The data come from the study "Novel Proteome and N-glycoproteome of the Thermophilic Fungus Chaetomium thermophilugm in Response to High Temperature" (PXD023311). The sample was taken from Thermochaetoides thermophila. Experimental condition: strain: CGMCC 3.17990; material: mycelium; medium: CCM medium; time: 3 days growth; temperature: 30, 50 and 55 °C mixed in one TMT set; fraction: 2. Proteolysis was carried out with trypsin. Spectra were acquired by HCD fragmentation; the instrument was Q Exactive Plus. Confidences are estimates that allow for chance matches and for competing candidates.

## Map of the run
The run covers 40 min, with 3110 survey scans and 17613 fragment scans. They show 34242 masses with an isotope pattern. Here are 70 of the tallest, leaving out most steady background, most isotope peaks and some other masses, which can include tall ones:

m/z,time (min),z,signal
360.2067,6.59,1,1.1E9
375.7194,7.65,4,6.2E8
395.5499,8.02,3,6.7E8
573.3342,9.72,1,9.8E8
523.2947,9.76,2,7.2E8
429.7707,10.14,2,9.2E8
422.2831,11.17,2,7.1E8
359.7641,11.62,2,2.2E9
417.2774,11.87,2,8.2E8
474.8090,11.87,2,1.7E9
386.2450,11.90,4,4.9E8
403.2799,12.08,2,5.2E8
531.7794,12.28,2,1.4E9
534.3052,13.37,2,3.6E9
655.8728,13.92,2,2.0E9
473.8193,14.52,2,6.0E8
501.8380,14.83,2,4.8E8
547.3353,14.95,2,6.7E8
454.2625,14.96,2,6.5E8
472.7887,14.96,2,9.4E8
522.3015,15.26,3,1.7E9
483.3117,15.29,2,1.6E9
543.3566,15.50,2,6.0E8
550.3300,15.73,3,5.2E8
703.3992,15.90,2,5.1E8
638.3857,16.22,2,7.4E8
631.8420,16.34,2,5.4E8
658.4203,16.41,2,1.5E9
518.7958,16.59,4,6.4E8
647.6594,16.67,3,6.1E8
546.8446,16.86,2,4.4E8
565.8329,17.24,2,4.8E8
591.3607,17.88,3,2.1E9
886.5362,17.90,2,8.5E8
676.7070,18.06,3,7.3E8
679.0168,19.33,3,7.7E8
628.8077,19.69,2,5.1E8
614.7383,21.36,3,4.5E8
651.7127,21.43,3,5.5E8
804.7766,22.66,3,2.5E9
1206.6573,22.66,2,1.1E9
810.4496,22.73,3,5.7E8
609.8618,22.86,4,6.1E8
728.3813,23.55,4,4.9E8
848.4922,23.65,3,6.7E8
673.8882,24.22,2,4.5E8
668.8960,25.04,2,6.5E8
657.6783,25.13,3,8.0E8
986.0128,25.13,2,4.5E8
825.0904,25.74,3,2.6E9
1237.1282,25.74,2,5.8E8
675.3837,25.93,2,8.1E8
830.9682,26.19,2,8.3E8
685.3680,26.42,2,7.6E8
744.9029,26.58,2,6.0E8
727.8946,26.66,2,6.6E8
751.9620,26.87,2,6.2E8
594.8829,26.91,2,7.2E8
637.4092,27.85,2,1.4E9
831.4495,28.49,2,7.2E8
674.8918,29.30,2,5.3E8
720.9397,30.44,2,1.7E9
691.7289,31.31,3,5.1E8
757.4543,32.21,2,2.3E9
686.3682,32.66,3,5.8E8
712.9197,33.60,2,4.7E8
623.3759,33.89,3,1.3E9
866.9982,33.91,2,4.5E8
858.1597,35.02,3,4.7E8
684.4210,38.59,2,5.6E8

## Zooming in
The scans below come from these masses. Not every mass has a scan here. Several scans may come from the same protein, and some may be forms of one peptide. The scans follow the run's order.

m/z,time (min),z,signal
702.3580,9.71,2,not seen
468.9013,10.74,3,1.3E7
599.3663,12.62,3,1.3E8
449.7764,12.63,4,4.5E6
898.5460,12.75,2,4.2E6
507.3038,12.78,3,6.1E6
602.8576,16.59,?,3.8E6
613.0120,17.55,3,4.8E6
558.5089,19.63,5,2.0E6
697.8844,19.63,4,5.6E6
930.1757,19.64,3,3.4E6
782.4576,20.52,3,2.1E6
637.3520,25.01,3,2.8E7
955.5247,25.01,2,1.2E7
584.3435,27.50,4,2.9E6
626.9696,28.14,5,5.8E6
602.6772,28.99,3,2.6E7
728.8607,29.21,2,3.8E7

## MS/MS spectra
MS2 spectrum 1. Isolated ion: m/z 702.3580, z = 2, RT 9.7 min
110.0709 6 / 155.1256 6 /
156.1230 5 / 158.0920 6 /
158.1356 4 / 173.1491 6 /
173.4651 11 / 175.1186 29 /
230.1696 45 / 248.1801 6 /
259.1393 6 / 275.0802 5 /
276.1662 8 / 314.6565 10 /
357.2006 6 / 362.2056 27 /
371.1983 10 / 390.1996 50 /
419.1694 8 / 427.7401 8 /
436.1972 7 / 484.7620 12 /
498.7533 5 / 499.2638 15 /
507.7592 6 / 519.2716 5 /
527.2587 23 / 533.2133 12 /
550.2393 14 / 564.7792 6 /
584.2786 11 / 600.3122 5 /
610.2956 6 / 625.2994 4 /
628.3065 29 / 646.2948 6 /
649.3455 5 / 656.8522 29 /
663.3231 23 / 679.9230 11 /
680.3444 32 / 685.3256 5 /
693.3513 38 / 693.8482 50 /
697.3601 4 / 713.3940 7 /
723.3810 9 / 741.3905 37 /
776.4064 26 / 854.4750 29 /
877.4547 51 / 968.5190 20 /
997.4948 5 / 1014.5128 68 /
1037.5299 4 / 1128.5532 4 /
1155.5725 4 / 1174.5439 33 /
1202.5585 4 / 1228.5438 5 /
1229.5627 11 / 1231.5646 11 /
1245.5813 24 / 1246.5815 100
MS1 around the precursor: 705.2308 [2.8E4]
Identified fragments: 1014.5128 [y8] | 877.4547 [y7] | 390.1996 [b1] | 693.8482 [prec-NH3²⁺] | 230.1696 [cleaved tag] | 693.3513 [prec-H2O²⁺] | 741.3905 [b4] | 628.3065 [b3] | 175.1186 [y1] | 854.4750 [b5] | 362.2056 [a1] | 776.4064 [y6] | 663.3231 [y5] | 527.2587 [b2] | 968.5190 [b6] | 499.2638 [a2] | 550.2393 [y4] | 484.7620 [b6²⁺] | 533.2133 [y4-NH3] | 371.1983 [b4²⁺] | 723.3810 [b4-H2O] | 419.1694 [y3-NH3] | 427.7401 [b5²⁺] | 276.1662 [y2] | 713.3940 [a4] | 436.1972 [y3] | 158.0920 [y1-NH3] | 507.7592 [y8²⁺] | 610.2956 [b3-H2O] | 564.7792 [b7²⁺] | 646.2948 [y5-NH3] | 110.0709 [immonium H] | 259.1393 [y2-NH3] | 997.4948 [y8-NH3] | 498.7533 [y8-H2O²⁺] | 600.3122 [a3] | 275.0802 [internal NC(cam)] | 1128.5532 [b7]
Assignment: (tmt)-C(cam)HTILNC(cam)TR - very strong

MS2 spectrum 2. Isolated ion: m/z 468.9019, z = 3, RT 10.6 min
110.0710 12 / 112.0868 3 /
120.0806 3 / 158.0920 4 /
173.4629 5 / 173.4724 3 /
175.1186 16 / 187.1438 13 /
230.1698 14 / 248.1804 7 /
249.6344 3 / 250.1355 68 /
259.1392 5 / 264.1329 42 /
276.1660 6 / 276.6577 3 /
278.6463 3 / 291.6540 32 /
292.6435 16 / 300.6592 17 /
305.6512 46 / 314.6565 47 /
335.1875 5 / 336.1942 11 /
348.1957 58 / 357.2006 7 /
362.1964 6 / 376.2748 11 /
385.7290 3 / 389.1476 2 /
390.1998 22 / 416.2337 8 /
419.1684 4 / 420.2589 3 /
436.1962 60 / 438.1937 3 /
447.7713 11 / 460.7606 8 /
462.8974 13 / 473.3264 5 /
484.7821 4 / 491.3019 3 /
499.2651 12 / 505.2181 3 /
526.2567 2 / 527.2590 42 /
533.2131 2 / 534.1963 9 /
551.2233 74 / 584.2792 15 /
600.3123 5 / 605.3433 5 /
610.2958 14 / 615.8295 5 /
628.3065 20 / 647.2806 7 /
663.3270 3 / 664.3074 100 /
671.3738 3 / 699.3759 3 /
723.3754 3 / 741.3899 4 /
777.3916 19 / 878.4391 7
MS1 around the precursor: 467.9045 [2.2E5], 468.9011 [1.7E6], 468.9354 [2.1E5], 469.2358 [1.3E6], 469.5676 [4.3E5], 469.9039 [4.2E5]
Compared with scan 1, this peptide measures about 0.98 Da heavier. The peaks in common include scan 1's b1, b2, b3, b4, y1, y2 and y3. Moved by the same mass: that scan's y4 to 551.2233, y5 to 664.3074, y6 to 777.3916, y7 to 878.4391.
Identified fragments: 664.3074 [y5] | 551.2233 [y4] | 436.1962 [y3] | 314.6565 [b3²⁺] | 305.6512 [b3-H2O²⁺] | 264.1329 [b2²⁺] | 527.2590 [b2] | 390.1998 [b1] | 628.3065 [b3] | 777.3916 [y6] | 175.1186 [y1] | 610.2958 [b3-H2O] | 230.1698 [cleaved tag] | 462.8974 [prec-H2O³⁺] | 499.2651 [a2] | 110.0710 [immonium H] | 534.1963 [y4-NH3] | 647.2806 [y5-NH3] | 878.4391 [y7] | 276.1660 [y2] | 362.1964 [b4-H2O²⁺] | 600.3123 [a3] | 259.1392 [y2-NH3] | 419.1684 [y3-NH3] | 158.0920 [y1-NH3] | 741.3899 [b4] | 112.0868 [immonium R-NH3] | 723.3754 [b4-H2O] | 533.2131 [y4-H2O] | 389.1476 [internal LN(deam)C(cam)]
Assignment: (tmt)-C(cam)HTILN(deam)C(cam)TR - very strong

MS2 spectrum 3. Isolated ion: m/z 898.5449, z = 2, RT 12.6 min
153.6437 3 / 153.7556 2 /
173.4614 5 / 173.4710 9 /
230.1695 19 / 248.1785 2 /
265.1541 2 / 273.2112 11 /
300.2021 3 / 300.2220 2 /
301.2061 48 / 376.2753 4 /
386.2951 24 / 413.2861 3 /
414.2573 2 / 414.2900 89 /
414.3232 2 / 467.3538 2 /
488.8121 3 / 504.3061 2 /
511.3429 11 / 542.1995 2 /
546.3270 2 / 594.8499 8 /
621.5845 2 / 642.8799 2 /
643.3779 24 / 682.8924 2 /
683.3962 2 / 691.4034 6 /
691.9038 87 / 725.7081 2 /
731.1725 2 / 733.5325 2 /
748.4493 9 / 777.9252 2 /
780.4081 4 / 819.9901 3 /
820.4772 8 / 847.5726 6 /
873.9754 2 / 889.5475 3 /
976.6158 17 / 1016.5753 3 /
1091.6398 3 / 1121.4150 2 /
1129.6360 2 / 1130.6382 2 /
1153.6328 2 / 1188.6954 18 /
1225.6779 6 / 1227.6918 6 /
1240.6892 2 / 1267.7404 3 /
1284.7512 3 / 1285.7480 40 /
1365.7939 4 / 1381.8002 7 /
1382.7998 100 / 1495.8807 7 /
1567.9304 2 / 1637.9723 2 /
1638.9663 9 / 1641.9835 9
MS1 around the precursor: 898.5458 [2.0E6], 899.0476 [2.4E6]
Identified fragments: 1382.7998 [y8] | 414.2900 [b2] | 691.9038 [y8²⁺] | 301.2061 [b1] | 1285.7480 [y7] | 386.2951 [a2] | 643.3779 [y7²⁺] | 230.1695 [cleaved tag] | 1188.6954 [y6] | 976.6158 [y4] | 273.2112 [a1] | 511.3429 [b3] | 748.4493 [y9²⁺] | 594.8499 [y6²⁺] | 820.4772 [b6] | 1495.8807 [y9] | 847.5726 [y3] | 376.2753 [y1] | 889.5475 [prec-H2O²⁺] | 1091.6398 [y5] | 1267.7404 [y7-H2O] | 733.5325 [y2] | 546.3270 [y5²⁺] | 683.3962 [y8-NH3²⁺] | 682.8924 [y8-H2O²⁺]
Assignment: (tmt)-ALPPPDENK(tmt)K(tmt) - very strong

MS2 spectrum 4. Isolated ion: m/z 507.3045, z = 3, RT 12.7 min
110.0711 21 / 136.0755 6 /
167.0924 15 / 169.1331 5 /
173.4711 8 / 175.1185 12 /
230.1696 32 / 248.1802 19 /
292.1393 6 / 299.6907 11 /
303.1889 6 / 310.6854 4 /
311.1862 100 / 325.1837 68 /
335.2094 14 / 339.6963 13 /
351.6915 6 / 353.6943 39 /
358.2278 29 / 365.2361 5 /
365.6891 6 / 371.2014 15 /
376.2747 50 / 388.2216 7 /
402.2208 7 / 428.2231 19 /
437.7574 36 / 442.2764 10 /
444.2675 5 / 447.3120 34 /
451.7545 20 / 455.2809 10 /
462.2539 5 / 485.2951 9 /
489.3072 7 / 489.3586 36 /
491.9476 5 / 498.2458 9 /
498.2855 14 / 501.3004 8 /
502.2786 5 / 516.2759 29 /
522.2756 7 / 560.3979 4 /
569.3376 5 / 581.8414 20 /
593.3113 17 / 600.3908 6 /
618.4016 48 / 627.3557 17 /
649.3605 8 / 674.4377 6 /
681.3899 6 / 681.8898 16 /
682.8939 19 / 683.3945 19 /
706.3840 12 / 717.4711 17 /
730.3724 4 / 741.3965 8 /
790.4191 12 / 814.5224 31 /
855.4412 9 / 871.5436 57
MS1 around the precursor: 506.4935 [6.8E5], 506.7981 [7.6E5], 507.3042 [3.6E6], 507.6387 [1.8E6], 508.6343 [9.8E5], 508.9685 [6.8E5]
Identified fragments: 325.1837 [b3²⁺] | 871.5436 [y6] | 376.2747 [y1] | 618.4016 [y3] | 353.6943 [b4²⁺] | 489.3586 [y2] | 230.1696 [cleaved tag] | 814.5224 [y5] | 516.2759 [b7²⁺] | 358.2278 [b1] | 110.0711 [immonium H] | 581.8414 [y8²⁺] | 451.7545 [b6²⁺] | 717.4711 [y4] | 706.3840 [b4] | 455.2809 [b2] | 649.3605 [b3] | 501.3004 [prec-H2O³⁺] | 402.2208 [b5²⁺] | 600.3908 [y3-H2O] | 292.1393 [internal PH(cam)]
Assignment: (tmt)-QPH(cam)GPVELK(tmt) - strong

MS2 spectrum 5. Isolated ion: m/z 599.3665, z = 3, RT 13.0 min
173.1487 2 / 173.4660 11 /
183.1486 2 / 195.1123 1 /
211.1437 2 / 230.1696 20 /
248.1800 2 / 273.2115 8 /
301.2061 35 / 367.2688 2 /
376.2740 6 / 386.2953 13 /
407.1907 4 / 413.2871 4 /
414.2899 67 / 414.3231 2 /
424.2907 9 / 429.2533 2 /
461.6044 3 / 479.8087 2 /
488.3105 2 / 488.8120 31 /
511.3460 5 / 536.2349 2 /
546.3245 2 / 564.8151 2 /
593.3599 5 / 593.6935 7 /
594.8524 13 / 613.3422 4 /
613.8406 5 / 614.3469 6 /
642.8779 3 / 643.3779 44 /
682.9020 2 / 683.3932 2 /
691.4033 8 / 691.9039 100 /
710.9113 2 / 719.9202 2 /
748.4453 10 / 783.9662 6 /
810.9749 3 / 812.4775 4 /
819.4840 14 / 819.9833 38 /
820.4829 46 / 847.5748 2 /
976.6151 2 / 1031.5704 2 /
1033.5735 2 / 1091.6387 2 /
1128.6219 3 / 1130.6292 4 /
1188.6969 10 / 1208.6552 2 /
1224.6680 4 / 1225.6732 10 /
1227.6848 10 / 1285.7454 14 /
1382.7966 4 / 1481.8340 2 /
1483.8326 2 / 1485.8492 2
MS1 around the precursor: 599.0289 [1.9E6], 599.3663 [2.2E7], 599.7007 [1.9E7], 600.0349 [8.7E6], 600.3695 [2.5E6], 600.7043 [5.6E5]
The same neutral mass as scan 3, in a different charge state and at about the same time. Shared peaks include that scan's y5²⁺, y6, y6²⁺, y7, y7²⁺, y8, y8²⁺ and y9²⁺.
Identified fragments: 691.9039 [y8²⁺] | 414.2899 [b2] | 643.3779 [y7²⁺] | 301.2061 [b1] | 488.8120 [y4²⁺] | 230.1696 [cleaved tag] | 1285.7454 [y7] | 594.8524 [y6²⁺] | 386.2953 [a2] | 1188.6969 [y6] | 748.4453 [y9²⁺] | 424.2907 [y3²⁺] | 273.2115 [a1] | 593.6935 [prec-NH3³⁺] | 376.2740 [y1] | 593.3599 [prec-H2O³⁺] | 511.3460 [b3] | 407.1907 [internal PPPD] | 1382.7966 [y8] | 461.6044 [y8³⁺] | 682.9020 [y8-H2O²⁺] | 976.6151 [y4] | 546.3245 [y5²⁺] | 367.2688 [y2²⁺] | 683.3932 [y8-NH3²⁺] | 429.2533 [y7³⁺] | 710.9113 [b9²⁺] | 536.2349 [internal PPPDE] | 847.5748 [y3] | 183.1486 [internal LP-CO] | 211.1437 [internal LP] | 1091.6387 [y5] | 479.8087 [y4-H2O²⁺] | 195.1123 [internal PP]
Assignment: (tmt)-ALPPPDENK(tmt)K(tmt) - very strong

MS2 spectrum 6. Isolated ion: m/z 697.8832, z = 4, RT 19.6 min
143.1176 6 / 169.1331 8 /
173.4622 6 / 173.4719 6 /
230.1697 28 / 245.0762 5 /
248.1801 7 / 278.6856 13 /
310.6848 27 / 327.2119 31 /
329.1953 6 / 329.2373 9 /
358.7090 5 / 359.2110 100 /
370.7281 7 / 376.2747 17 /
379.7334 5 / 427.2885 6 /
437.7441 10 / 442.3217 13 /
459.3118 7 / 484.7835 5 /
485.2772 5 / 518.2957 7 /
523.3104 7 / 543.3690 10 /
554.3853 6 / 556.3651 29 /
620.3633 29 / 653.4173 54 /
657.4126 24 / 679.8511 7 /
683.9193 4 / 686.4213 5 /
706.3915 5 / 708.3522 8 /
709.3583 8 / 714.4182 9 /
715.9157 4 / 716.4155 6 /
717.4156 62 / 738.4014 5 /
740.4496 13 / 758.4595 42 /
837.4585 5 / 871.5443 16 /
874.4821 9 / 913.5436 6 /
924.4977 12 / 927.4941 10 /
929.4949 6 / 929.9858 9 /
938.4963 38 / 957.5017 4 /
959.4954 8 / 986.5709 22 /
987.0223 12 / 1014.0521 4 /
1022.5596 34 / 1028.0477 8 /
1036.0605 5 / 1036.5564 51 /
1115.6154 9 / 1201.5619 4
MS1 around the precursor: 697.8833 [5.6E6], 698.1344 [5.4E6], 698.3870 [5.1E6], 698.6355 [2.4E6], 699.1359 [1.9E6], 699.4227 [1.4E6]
Identified fragments: 359.2110 [y4²⁺] | 717.4156 [y4] | 653.4173 [y4-CH4SO] | 1036.5564 [b14²⁺] | 758.4595 [b5] | 938.4963 [b12²⁺] | 327.2119 [y4-CH4SO²⁺] | 556.3651 [y3-CH4SO] | 620.3633 [y3] | 230.1697 [cleaved tag] | 310.6848 [y3²⁺] | 657.4126 [b4] | 986.5709 [b7] | 376.2747 [y1] | 871.5443 [b6] | 442.3217 [b2] | 278.6856 [y3-CH4SO²⁺] | 740.4496 [b5-H2O] | 987.0223 [b13²⁺] | 543.3690 [b3] | 927.4941 [y12-CH4SO²⁺] | 929.9858 [b12-NH3²⁺] | 329.2373 [b1] | 1115.6154 [b8] | 714.4182 [internal C(cam)K(tmt)PV] | 959.4954 [y12²⁺] | 1028.0477 [b14-NH3²⁺] | 518.2957 [internal C(cam)K(tmt)] | 523.3104 [y2] | 459.3118 [y2-CH4SO] | 913.5436 [y6] | 716.4155 [y8²⁺ M+1] | 554.3853 [internal K(tmt)PV] | 929.4949 [b12-H2O²⁺] | 245.0762 [internal DE] | 837.4585 [y10²⁺] | 683.9193 [y8-CH4SO²⁺] | 715.9157 [y8²⁺]
Assignment: (tmt)-VITNTLDENEC(cam)K(tmt)PVPPM(ox)K(tmt) - very strong

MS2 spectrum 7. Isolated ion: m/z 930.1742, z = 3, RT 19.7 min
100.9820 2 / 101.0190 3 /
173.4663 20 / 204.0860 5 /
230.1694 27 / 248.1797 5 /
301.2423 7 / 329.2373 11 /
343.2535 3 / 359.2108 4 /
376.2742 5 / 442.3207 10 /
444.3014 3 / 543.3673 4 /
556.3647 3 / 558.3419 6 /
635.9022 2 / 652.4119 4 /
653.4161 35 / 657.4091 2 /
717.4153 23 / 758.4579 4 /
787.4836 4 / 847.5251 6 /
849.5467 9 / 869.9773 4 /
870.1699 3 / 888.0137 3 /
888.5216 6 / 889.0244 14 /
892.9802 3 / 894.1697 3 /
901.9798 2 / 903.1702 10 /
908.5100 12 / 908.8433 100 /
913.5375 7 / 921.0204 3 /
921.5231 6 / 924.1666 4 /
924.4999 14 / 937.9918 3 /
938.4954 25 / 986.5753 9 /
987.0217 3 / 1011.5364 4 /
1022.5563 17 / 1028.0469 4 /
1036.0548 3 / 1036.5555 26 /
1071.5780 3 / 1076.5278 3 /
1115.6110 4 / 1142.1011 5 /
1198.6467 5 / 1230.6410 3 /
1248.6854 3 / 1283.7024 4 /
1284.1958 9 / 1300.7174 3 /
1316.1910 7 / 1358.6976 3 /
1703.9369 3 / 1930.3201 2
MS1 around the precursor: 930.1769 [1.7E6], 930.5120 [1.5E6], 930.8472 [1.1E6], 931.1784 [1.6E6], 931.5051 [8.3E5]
The same neutral mass as scan 6, at another charge and at about the same time. The peaks in common include that scan's b8, b12²⁺, b13²⁺, b14²⁺, y1, y4, y4²⁺ and y6.
Identified fragments: 908.8433 [prec-CH4SO³⁺] | 653.4161 [y4-CH4SO] | 230.1694 [cleaved tag] | 1036.5555 [b14²⁺] | 938.4954 [b12²⁺] | 717.4153 [y4] | 924.4999 [prec-NH3³⁺] | 329.2373 [b1] | 442.3207 [b2] | 986.5753 [b7] | 913.5375 [y6] | 301.2423 [a1] | 376.2742 [y1] | 1198.6467 [y17-CH4SO²⁺] | 1115.6110 [b8] | 758.4579 [b5] | 359.2108 [y4²⁺] | 543.3673 [b3] | 924.1666 [prec-H2O³⁺] | 1028.0469 [b14-NH3²⁺] | 869.9773 [y11-CH4SO²⁺] | 1230.6410 [y17²⁺] | 1358.6976 [b10] | 556.3647 [y3-CH4SO] | 987.0217 [b13²⁺] | 892.9802 [y11-H2O²⁺] | 635.9022 [y7²⁺] | 657.4091 [b4] | 901.9798 [y11²⁺]
Assignment: (tmt)-VITNTLDENEC(cam)K(tmt)PVPPM(ox)K(tmt) - very strong

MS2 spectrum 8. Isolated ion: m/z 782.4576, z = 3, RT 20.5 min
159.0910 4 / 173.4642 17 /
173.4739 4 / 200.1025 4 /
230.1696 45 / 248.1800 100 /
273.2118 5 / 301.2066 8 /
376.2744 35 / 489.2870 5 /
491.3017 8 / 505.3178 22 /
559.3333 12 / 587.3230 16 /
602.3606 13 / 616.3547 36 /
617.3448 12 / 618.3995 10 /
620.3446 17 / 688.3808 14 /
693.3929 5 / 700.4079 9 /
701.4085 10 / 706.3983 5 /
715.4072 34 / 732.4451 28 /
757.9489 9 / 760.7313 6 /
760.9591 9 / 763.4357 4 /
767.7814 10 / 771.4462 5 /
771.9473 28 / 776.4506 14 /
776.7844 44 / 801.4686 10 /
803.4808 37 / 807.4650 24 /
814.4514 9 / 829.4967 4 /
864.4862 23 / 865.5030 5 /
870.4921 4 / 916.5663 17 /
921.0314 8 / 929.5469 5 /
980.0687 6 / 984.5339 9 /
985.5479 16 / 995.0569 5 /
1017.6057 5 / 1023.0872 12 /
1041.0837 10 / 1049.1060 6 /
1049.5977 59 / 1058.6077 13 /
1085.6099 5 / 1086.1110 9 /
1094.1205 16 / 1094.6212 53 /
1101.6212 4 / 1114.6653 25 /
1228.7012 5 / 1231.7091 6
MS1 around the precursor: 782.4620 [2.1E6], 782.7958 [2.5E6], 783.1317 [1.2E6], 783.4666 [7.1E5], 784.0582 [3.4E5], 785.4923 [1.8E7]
Identified fragments: 230.1696 [cleaved tag] | 803.4808 [y5] | 376.2744 [y1] | 715.4072 [y4-NH3] | 732.4451 [y4] | 1114.6653 [y8] | 505.3178 [y2] | 916.5663 [y6] | 618.3995 [y3] | 814.4514 [y13²⁺] | 984.5339 [b17²⁺] | 1228.7012 [y9] | 706.3983 [y11-NH3²⁺] | 1017.6057 [y7]
Assignment: (tmt)-RAASTQALSNPTLANIEK(tmt) as its M+2 isotope - strong

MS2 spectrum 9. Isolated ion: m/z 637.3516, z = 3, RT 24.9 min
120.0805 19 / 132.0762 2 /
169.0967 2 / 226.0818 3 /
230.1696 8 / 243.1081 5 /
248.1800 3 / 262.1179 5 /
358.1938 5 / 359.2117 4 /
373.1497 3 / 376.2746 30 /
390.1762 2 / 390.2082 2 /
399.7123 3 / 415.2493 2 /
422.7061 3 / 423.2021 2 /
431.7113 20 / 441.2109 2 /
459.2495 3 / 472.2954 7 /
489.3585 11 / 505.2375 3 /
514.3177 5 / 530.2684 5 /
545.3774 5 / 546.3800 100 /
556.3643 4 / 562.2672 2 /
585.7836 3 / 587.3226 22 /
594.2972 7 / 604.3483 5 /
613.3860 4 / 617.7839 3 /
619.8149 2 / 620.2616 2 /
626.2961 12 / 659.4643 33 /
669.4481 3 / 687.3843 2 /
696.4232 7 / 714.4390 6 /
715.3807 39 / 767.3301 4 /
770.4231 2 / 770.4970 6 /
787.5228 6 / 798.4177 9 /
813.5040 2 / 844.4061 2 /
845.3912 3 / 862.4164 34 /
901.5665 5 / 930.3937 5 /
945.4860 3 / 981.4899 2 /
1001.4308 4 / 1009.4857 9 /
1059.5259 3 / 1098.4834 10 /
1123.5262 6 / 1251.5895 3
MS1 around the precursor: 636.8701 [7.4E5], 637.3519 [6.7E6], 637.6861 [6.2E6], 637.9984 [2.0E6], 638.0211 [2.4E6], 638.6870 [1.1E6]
Identified fragments: 546.3800 [y3] | 715.3807 [b4] | 862.4164 [b5] | 659.4643 [y4] | 376.2746 [y1] | 587.3226 [b3] | 120.0805 [immonium F] | 489.3585 [y2] | 798.4177 [b5-CH4SO] | 1009.4857 [b6] | 230.1696 [cleaved tag] | 472.2954 [b2] | 1123.5262 [b7] | 770.4970 [y5-NH3] | 787.5228 [y5] | 262.1179 [internal FN] | 243.1081 [internal NQ] | 901.5665 [y6] | 359.2117 [b1] | 845.3912 [b5-NH3] | 945.4860 [b6-CH4SO] | 1059.5259 [b7-CH4SO] | 1251.5895 [b8] | 687.3843 [a4] | 390.1762 [internal FNQ] | 981.4899 [a6] | 844.4061 [b5-H2O]
Assignment: (tmt)-EIDQM(ox)FNQIGIK(tmt) - very strong

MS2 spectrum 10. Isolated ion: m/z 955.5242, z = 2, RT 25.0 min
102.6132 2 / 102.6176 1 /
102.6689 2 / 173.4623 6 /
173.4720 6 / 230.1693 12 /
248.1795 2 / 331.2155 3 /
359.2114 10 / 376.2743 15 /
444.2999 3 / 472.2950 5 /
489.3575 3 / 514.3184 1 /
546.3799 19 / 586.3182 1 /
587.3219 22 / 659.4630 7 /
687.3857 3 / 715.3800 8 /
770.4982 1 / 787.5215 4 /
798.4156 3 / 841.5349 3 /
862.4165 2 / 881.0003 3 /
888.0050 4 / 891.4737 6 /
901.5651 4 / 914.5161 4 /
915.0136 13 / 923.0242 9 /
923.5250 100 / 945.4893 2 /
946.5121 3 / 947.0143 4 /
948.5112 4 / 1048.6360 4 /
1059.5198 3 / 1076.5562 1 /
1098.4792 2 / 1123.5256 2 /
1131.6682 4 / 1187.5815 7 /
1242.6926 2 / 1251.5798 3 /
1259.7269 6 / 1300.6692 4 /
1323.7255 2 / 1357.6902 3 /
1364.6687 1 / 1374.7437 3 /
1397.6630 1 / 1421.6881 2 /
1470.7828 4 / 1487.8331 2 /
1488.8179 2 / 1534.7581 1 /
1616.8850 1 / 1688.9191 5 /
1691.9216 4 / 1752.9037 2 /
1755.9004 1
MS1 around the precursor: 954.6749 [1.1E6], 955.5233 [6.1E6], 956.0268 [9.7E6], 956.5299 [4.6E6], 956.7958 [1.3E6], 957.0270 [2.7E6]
The same neutral mass as scan 9, at another charge and at about the same time. Recurring here: scan 9's b7, b8, y1, y2, y3, y4, y5 and y6.
Identified fragments: 923.5250 [prec-CH4SO²⁺] | 587.3219 [b3] | 546.3799 [y3] | 376.2743 [y1] | 230.1693 [cleaved tag] | 359.2114 [b1] | 715.3800 [b4] | 659.4630 [y4] | 1187.5815 [b8-CH4SO] | 1259.7269 [y9-CH4SO] | 472.2950 [b2] | 1300.6692 [b9-CH4SO] | 947.0143 [prec-NH3²⁺] | 1470.7828 [b11-CH4SO] | 901.5651 [y6] | 1048.6360 [y7] | 1131.6682 [y8-CH4SO] | 787.5215 [y5] | 489.3575 [y2] | 798.4156 [b5-CH4SO] | 331.2155 [a1] | 687.3857 [a4] | 1357.6902 [b10-CH4SO] | 444.2999 [a2] | 946.5121 [prec-H2O²⁺] | 1251.5798 [b8] | 945.4893 [b6-CH4SO] | 1487.8331 [y11-CH4SO] | 1323.7255 [y9] | 1123.5256 [b7] | 862.4165 [b5] | 1421.6881 [b10] | 1364.6687 [b9] | 770.4982 [y5-NH3]
Assignment: (tmt)-EIDQM(ox)FNQIGIK(tmt) - very strong

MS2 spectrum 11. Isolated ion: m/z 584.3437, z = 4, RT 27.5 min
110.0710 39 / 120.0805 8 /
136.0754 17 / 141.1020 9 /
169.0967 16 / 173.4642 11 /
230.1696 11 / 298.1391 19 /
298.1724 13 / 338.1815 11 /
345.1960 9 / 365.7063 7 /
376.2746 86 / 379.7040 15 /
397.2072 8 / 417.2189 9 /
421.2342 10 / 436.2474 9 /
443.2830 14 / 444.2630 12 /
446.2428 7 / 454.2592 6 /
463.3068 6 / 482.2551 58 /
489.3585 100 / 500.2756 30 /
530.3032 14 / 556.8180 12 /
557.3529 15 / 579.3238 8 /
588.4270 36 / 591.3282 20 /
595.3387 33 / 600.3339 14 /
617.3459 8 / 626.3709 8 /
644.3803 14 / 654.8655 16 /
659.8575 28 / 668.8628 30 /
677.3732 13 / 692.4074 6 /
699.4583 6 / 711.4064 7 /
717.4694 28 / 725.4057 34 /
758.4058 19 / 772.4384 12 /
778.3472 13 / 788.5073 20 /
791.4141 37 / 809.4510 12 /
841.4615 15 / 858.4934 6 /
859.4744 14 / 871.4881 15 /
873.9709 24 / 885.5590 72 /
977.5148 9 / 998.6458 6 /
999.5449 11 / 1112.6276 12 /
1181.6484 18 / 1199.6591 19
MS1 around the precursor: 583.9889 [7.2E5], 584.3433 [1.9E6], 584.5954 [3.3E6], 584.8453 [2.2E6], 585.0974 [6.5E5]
Identified fragments: 489.3585 [y2] | 376.2746 [y1] | 885.5590 [y6] | 482.2551 [b2] | 110.0710 [immonium H] | 588.4270 [y3] | 725.4057 [b10²⁺] | 595.3387 [b3] | 668.8628 [b9²⁺] | 500.2756 [b6²⁺] | 659.8575 [b9-H2O²⁺] | 717.4694 [y4] | 873.9709 [b13²⁺] | 788.5073 [y5] | 591.3282 [b8-H2O²⁺] | 758.4058 [b4] | 1199.6591 [b8] | 298.1391 [internal PAE] | 1181.6484 [b8-H2O] | 136.0754 [immonium Y] | 169.0967 [internal PA] | 379.7040 [b4²⁺] | 871.4881 [b5] | 443.2830 [y6²⁺] | 600.3339 [b8²⁺] | 298.1724 [b3²⁺] | 556.8180 [b7²⁺] | 809.4510 [b12²⁺] | 1112.6276 [b7] | 230.1696 [cleaved tag] | 999.5449 [b6] | 338.1815 [internal LSH] | 345.1960 [b1] | 141.1020 [internal PA-CO] | 436.2474 [b5²⁺] | 397.2072 [internal PAEV] | 446.2428 [b9³⁺] | 699.4583 [y4-H2O] | 454.2592 [a2] | 998.6458 [y7]
Assignment: (tmt)-DHIYLQLSHLPAEVLK(tmt) - very strong

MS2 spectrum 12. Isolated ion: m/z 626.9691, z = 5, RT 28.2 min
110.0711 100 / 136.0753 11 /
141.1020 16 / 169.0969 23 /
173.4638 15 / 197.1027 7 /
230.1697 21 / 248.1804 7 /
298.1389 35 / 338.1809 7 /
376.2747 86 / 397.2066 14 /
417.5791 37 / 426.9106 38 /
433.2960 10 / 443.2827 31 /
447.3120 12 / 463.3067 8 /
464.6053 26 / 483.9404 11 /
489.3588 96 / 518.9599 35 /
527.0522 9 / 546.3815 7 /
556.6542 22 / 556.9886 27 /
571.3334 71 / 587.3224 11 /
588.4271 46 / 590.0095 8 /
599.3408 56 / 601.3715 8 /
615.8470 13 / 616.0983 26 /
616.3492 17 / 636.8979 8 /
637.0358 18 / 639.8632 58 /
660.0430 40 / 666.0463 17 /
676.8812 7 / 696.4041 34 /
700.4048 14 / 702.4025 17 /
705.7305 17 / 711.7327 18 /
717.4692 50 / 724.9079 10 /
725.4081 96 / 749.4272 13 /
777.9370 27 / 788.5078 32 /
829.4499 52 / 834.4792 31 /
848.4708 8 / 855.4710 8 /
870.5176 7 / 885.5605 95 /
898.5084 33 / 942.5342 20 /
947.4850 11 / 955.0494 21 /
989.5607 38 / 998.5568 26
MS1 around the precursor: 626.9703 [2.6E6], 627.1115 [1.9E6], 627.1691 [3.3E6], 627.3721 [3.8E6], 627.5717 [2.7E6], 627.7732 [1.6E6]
Compared with scan 11, the neutral mass is about 796.46 Da heavier. Recurring here: scan 11's y1, y2, y3, y4, y5 and y6. Shifted by that mass, divided by the ion's charge: scan 11's b3²⁺ to 696.4041 (b9²⁺ here), b4²⁺ to 777.9370 (b10²⁺ here), b5²⁺ to 834.4792 (b11²⁺ here), b6²⁺ to 898.5084 (b12²⁺ here), b7²⁺ to 955.0494 (b13²⁺ here).
Identified fragments: 110.0711 [immonium H] | 489.3588 [y2] | 885.5605 [y6] | 376.2747 [y1] | 571.3334 [b7²⁺] | 639.8632 [b8²⁺] | 599.3408 [b12³⁺] | 717.4692 [y4] | 588.4271 [y3] | 426.9106 [b8³⁺] | 989.5607 [b14-H2O²⁺] | 298.1389 [internal PAE] | 518.9599 [b10³⁺] | 696.4041 [b9²⁺] | 898.5084 [b12²⁺] | 788.5078 [y5] | 834.4792 [b11²⁺] | 443.2827 [b3] | 556.9886 [b11³⁺ M+1] | 777.9370 [b10²⁺] | 998.5568 [b14²⁺] | 464.6053 [b9³⁺] | 169.0969 [internal PA] | 556.6542 [b11³⁺] | 230.1697 [cleaved tag] | 955.0494 [b13²⁺] | 711.7327 [b15³⁺] | 637.0358 [b13³⁺] | 702.4025 [y16³⁺] | 666.0463 [b14³⁺] | 141.1020 [internal PA-CO] | 397.2066 [internal PAEV] | 749.4272 [b16³⁺] | 136.0753 [immonium Y] | 848.4708 [b19³⁺] | 338.1809 [internal LSH] | 870.5176 [y13²⁺]
Assignment: (tmt)-GVGPEK(tmt)DHIYLQLSHLPAEVLK(tmt) - very strong

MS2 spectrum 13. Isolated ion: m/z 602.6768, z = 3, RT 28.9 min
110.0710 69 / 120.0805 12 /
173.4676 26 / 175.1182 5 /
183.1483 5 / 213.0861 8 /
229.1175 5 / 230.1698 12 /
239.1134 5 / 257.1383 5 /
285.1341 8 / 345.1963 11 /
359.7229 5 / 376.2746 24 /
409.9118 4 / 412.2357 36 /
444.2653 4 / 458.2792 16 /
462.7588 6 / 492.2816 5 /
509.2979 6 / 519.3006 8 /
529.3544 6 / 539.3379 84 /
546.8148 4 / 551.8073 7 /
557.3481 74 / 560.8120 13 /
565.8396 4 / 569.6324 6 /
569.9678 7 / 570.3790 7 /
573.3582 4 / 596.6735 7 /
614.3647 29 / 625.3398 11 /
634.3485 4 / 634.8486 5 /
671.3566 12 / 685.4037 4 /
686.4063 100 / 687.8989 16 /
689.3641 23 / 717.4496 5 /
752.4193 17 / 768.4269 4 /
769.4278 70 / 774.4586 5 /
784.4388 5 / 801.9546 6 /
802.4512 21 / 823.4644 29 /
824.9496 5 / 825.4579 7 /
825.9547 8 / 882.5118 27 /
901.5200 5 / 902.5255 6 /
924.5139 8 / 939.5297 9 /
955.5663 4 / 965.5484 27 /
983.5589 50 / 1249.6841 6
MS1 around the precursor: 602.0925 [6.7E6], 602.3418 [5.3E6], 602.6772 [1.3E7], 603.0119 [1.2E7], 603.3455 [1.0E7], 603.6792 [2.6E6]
Identified fragments: 686.4063 [y3] | 539.3379 [y2] | 557.3481 [b3] | 769.4278 [b5] | 110.0710 [immonium H] | 983.5589 [b7] | 412.2357 [y4²⁺] | 823.4644 [y4] | 882.5118 [b6] | 965.5484 [b7-H2O] | 376.2746 [y1] | 458.2792 [b2] | 560.8120 [b8²⁺] | 120.0805 [immonium F] | 230.1698 [cleaved tag] | 625.3398 [y8²⁺] | 345.1963 [b1] | 285.1341 [internal HF] | 519.3006 [y6²⁺] | 924.5139 [y5] | 213.0861 [internal PD] | 551.8073 [b8-H2O²⁺] | 596.6735 [prec-H2O³⁺] | 462.7588 [y5²⁺] | 1249.6841 [y8] | 529.3544 [a3] | 239.1134 [internal TH] | 257.1383 [internal HF-CO] | 229.1175 [internal DL] | 634.8486 [b9²⁺ M+1] | 634.3485 [b9²⁺] | 955.5663 [a7]
Assignment: (tmt)-DLVPDLTHFYK(tmt) - very strong

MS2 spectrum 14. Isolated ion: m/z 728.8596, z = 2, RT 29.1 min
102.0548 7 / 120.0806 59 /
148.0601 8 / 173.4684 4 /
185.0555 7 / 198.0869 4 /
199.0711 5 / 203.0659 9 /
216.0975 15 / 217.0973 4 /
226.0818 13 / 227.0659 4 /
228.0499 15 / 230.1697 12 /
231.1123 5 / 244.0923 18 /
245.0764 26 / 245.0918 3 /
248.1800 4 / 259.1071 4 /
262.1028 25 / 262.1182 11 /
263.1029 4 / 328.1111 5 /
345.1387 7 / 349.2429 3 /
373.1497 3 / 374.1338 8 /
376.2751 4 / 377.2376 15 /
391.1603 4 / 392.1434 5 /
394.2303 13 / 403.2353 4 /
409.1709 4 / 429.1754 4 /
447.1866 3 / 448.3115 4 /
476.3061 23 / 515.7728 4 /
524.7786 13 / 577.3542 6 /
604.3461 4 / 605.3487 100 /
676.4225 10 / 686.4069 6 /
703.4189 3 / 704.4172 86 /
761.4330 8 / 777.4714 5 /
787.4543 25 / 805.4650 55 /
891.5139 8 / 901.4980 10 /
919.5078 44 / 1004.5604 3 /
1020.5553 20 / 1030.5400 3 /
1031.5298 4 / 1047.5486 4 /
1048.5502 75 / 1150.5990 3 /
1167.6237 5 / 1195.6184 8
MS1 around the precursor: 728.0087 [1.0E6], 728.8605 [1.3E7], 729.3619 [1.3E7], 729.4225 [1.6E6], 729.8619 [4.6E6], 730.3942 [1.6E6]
Identified fragments: 605.3487 [b3] | 704.4172 [b4] | 1048.5502 [b7] | 120.0806 [immonium F] | 805.4650 [b5] | 919.5078 [b6] | 245.0764 [y2-NH3] | 787.4543 [b5-H2O] | 262.1028 [y2] | 476.3061 [b2] | 1020.5553 [a7] | 244.0923 [y2-H2O] | 377.2376 [b1] | 216.0975 [internal TN] | 230.1697 [cleaved tag] | 262.1182 [internal FN] | 676.4225 [a4] | 901.4980 [b6-H2O] | 891.5139 [a6] | 1195.6184 [b8] | 148.0601 [y1] | 102.0548 [immonium E] | 345.1387 [internal TNE] | 577.3542 [a3] | 686.4069 [b4-H2O] | 1167.6237 [a8] | 392.1434 [y3-NH3] | 777.4714 [a5] | 1031.5298 [b7-NH3] | 448.3115 [a2] | 391.1603 [y3-H2O] | 409.1709 [y3] | 198.0869 [internal TN-H2O] | 349.2429 [a1] | 1030.5400 [b7-H2O]
Assignment: (tmt)-FVEVTNEFNE - very strong

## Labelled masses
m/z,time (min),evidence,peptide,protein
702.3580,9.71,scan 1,(tmt)-C(cam)HTILNC(cam)TR,"Succinate dehydrogenase [ubiquinone] iron-sulfur subunit, mitochondrial (G0SBU7)"
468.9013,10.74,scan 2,(tmt)-C(cam)HTILN(deam)C(cam)TR,"Succinate dehydrogenase [ubiquinone] iron-sulfur subunit, mitochondrial (G0SBU7)"
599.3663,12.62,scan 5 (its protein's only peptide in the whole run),(tmt)-ALPPPDENK(tmt)K(tmt),Cytochrome c oxidase polypeptide V (G0RZ05) (rests on one peptide)
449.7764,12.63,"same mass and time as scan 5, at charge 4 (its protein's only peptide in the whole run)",(tmt)-ALPPPDENK(tmt)K(tmt),Cytochrome c oxidase polypeptide V (G0RZ05) (rests on one peptide)
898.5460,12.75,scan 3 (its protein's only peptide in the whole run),(tmt)-ALPPPDENK(tmt)K(tmt),Cytochrome c oxidase polypeptide V (G0RZ05) (rests on one peptide)
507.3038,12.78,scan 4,(tmt)-QPH(cam)GPVELK(tmt),"Succinate dehydrogenase [ubiquinone] flavoprotein subunit, mitochondrial (G0SCP6)"
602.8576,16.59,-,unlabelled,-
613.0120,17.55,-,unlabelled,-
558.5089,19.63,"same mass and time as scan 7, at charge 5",(tmt)-VITNTLDENEC(cam)K(tmt)PVPPM(ox)K(tmt),"Succinate dehydrogenase [ubiquinone] flavoprotein subunit, mitochondrial (G0SCP6)"
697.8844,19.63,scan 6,(tmt)-VITNTLDENEC(cam)K(tmt)PVPPM(ox)K(tmt),"Succinate dehydrogenase [ubiquinone] flavoprotein subunit, mitochondrial (G0SCP6)"
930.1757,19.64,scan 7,(tmt)-VITNTLDENEC(cam)K(tmt)PVPPM(ox)K(tmt),"Succinate dehydrogenase [ubiquinone] flavoprotein subunit, mitochondrial (G0SCP6)"
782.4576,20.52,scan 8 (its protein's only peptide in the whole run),(tmt)-RAASTQALSNPTLANIEK(tmt) as its M+2 isotope,Cytochrome c oxidase polypeptide V (G0RZ05) (rests on one peptide)
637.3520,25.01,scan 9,(tmt)-EIDQM(ox)FNQIGIK(tmt),"Succinate dehydrogenase [ubiquinone] flavoprotein subunit, mitochondrial (G0SCP6)"
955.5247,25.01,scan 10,(tmt)-EIDQM(ox)FNQIGIK(tmt),"Succinate dehydrogenase [ubiquinone] flavoprotein subunit, mitochondrial (G0SCP6)"
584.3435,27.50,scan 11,(tmt)-DHIYLQLSHLPAEVLK(tmt),"Succinate dehydrogenase [ubiquinone] flavoprotein subunit, mitochondrial (G0SCP6)"
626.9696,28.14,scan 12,(tmt)-GVGPEK(tmt)DHIYLQLSHLPAEVLK(tmt),"Succinate dehydrogenase [ubiquinone] flavoprotein subunit, mitochondrial (G0SCP6)"
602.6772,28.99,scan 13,(tmt)-DLVPDLTHFYK(tmt),"Succinate dehydrogenase [ubiquinone] iron-sulfur subunit, mitochondrial (G0SBU7)"
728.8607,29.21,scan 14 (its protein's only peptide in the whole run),(tmt)-FVEVTNEFNE,Anthranilate phosphoribosyltransferase-like protein (G0S6G1) (rests on one peptide)

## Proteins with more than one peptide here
- Scans 1, 2 and 13: 2 peptides of Succinate dehydrogenase [ubiquinone] iron-sulfur subunit, mitochondrial (CTHT_0054850, G0SBU7, Chaetomium thermophilum). These scans cover residues 154-164 and 258-266 of its 287 residues.
- Scans 3, 5 and 8: 2 peptides of Cytochrome c oxidase polypeptide V (CTHT_0001220, G0RZ05, Chaetomium thermophilum). These scans cover residues 21-38 and 86-95 of its 166 residues.
- Scans 4, 6, 7, 9, 10, 11 and 12: 5 peptides of Succinate dehydrogenase [ubiquinone] flavoprotein subunit, mitochondrial (CTHT_0057970, G0SCP6, Chaetomium thermophilum). These scans cover residues 357-378, 543-554, 617-625 and 629-646 of its 649 residues.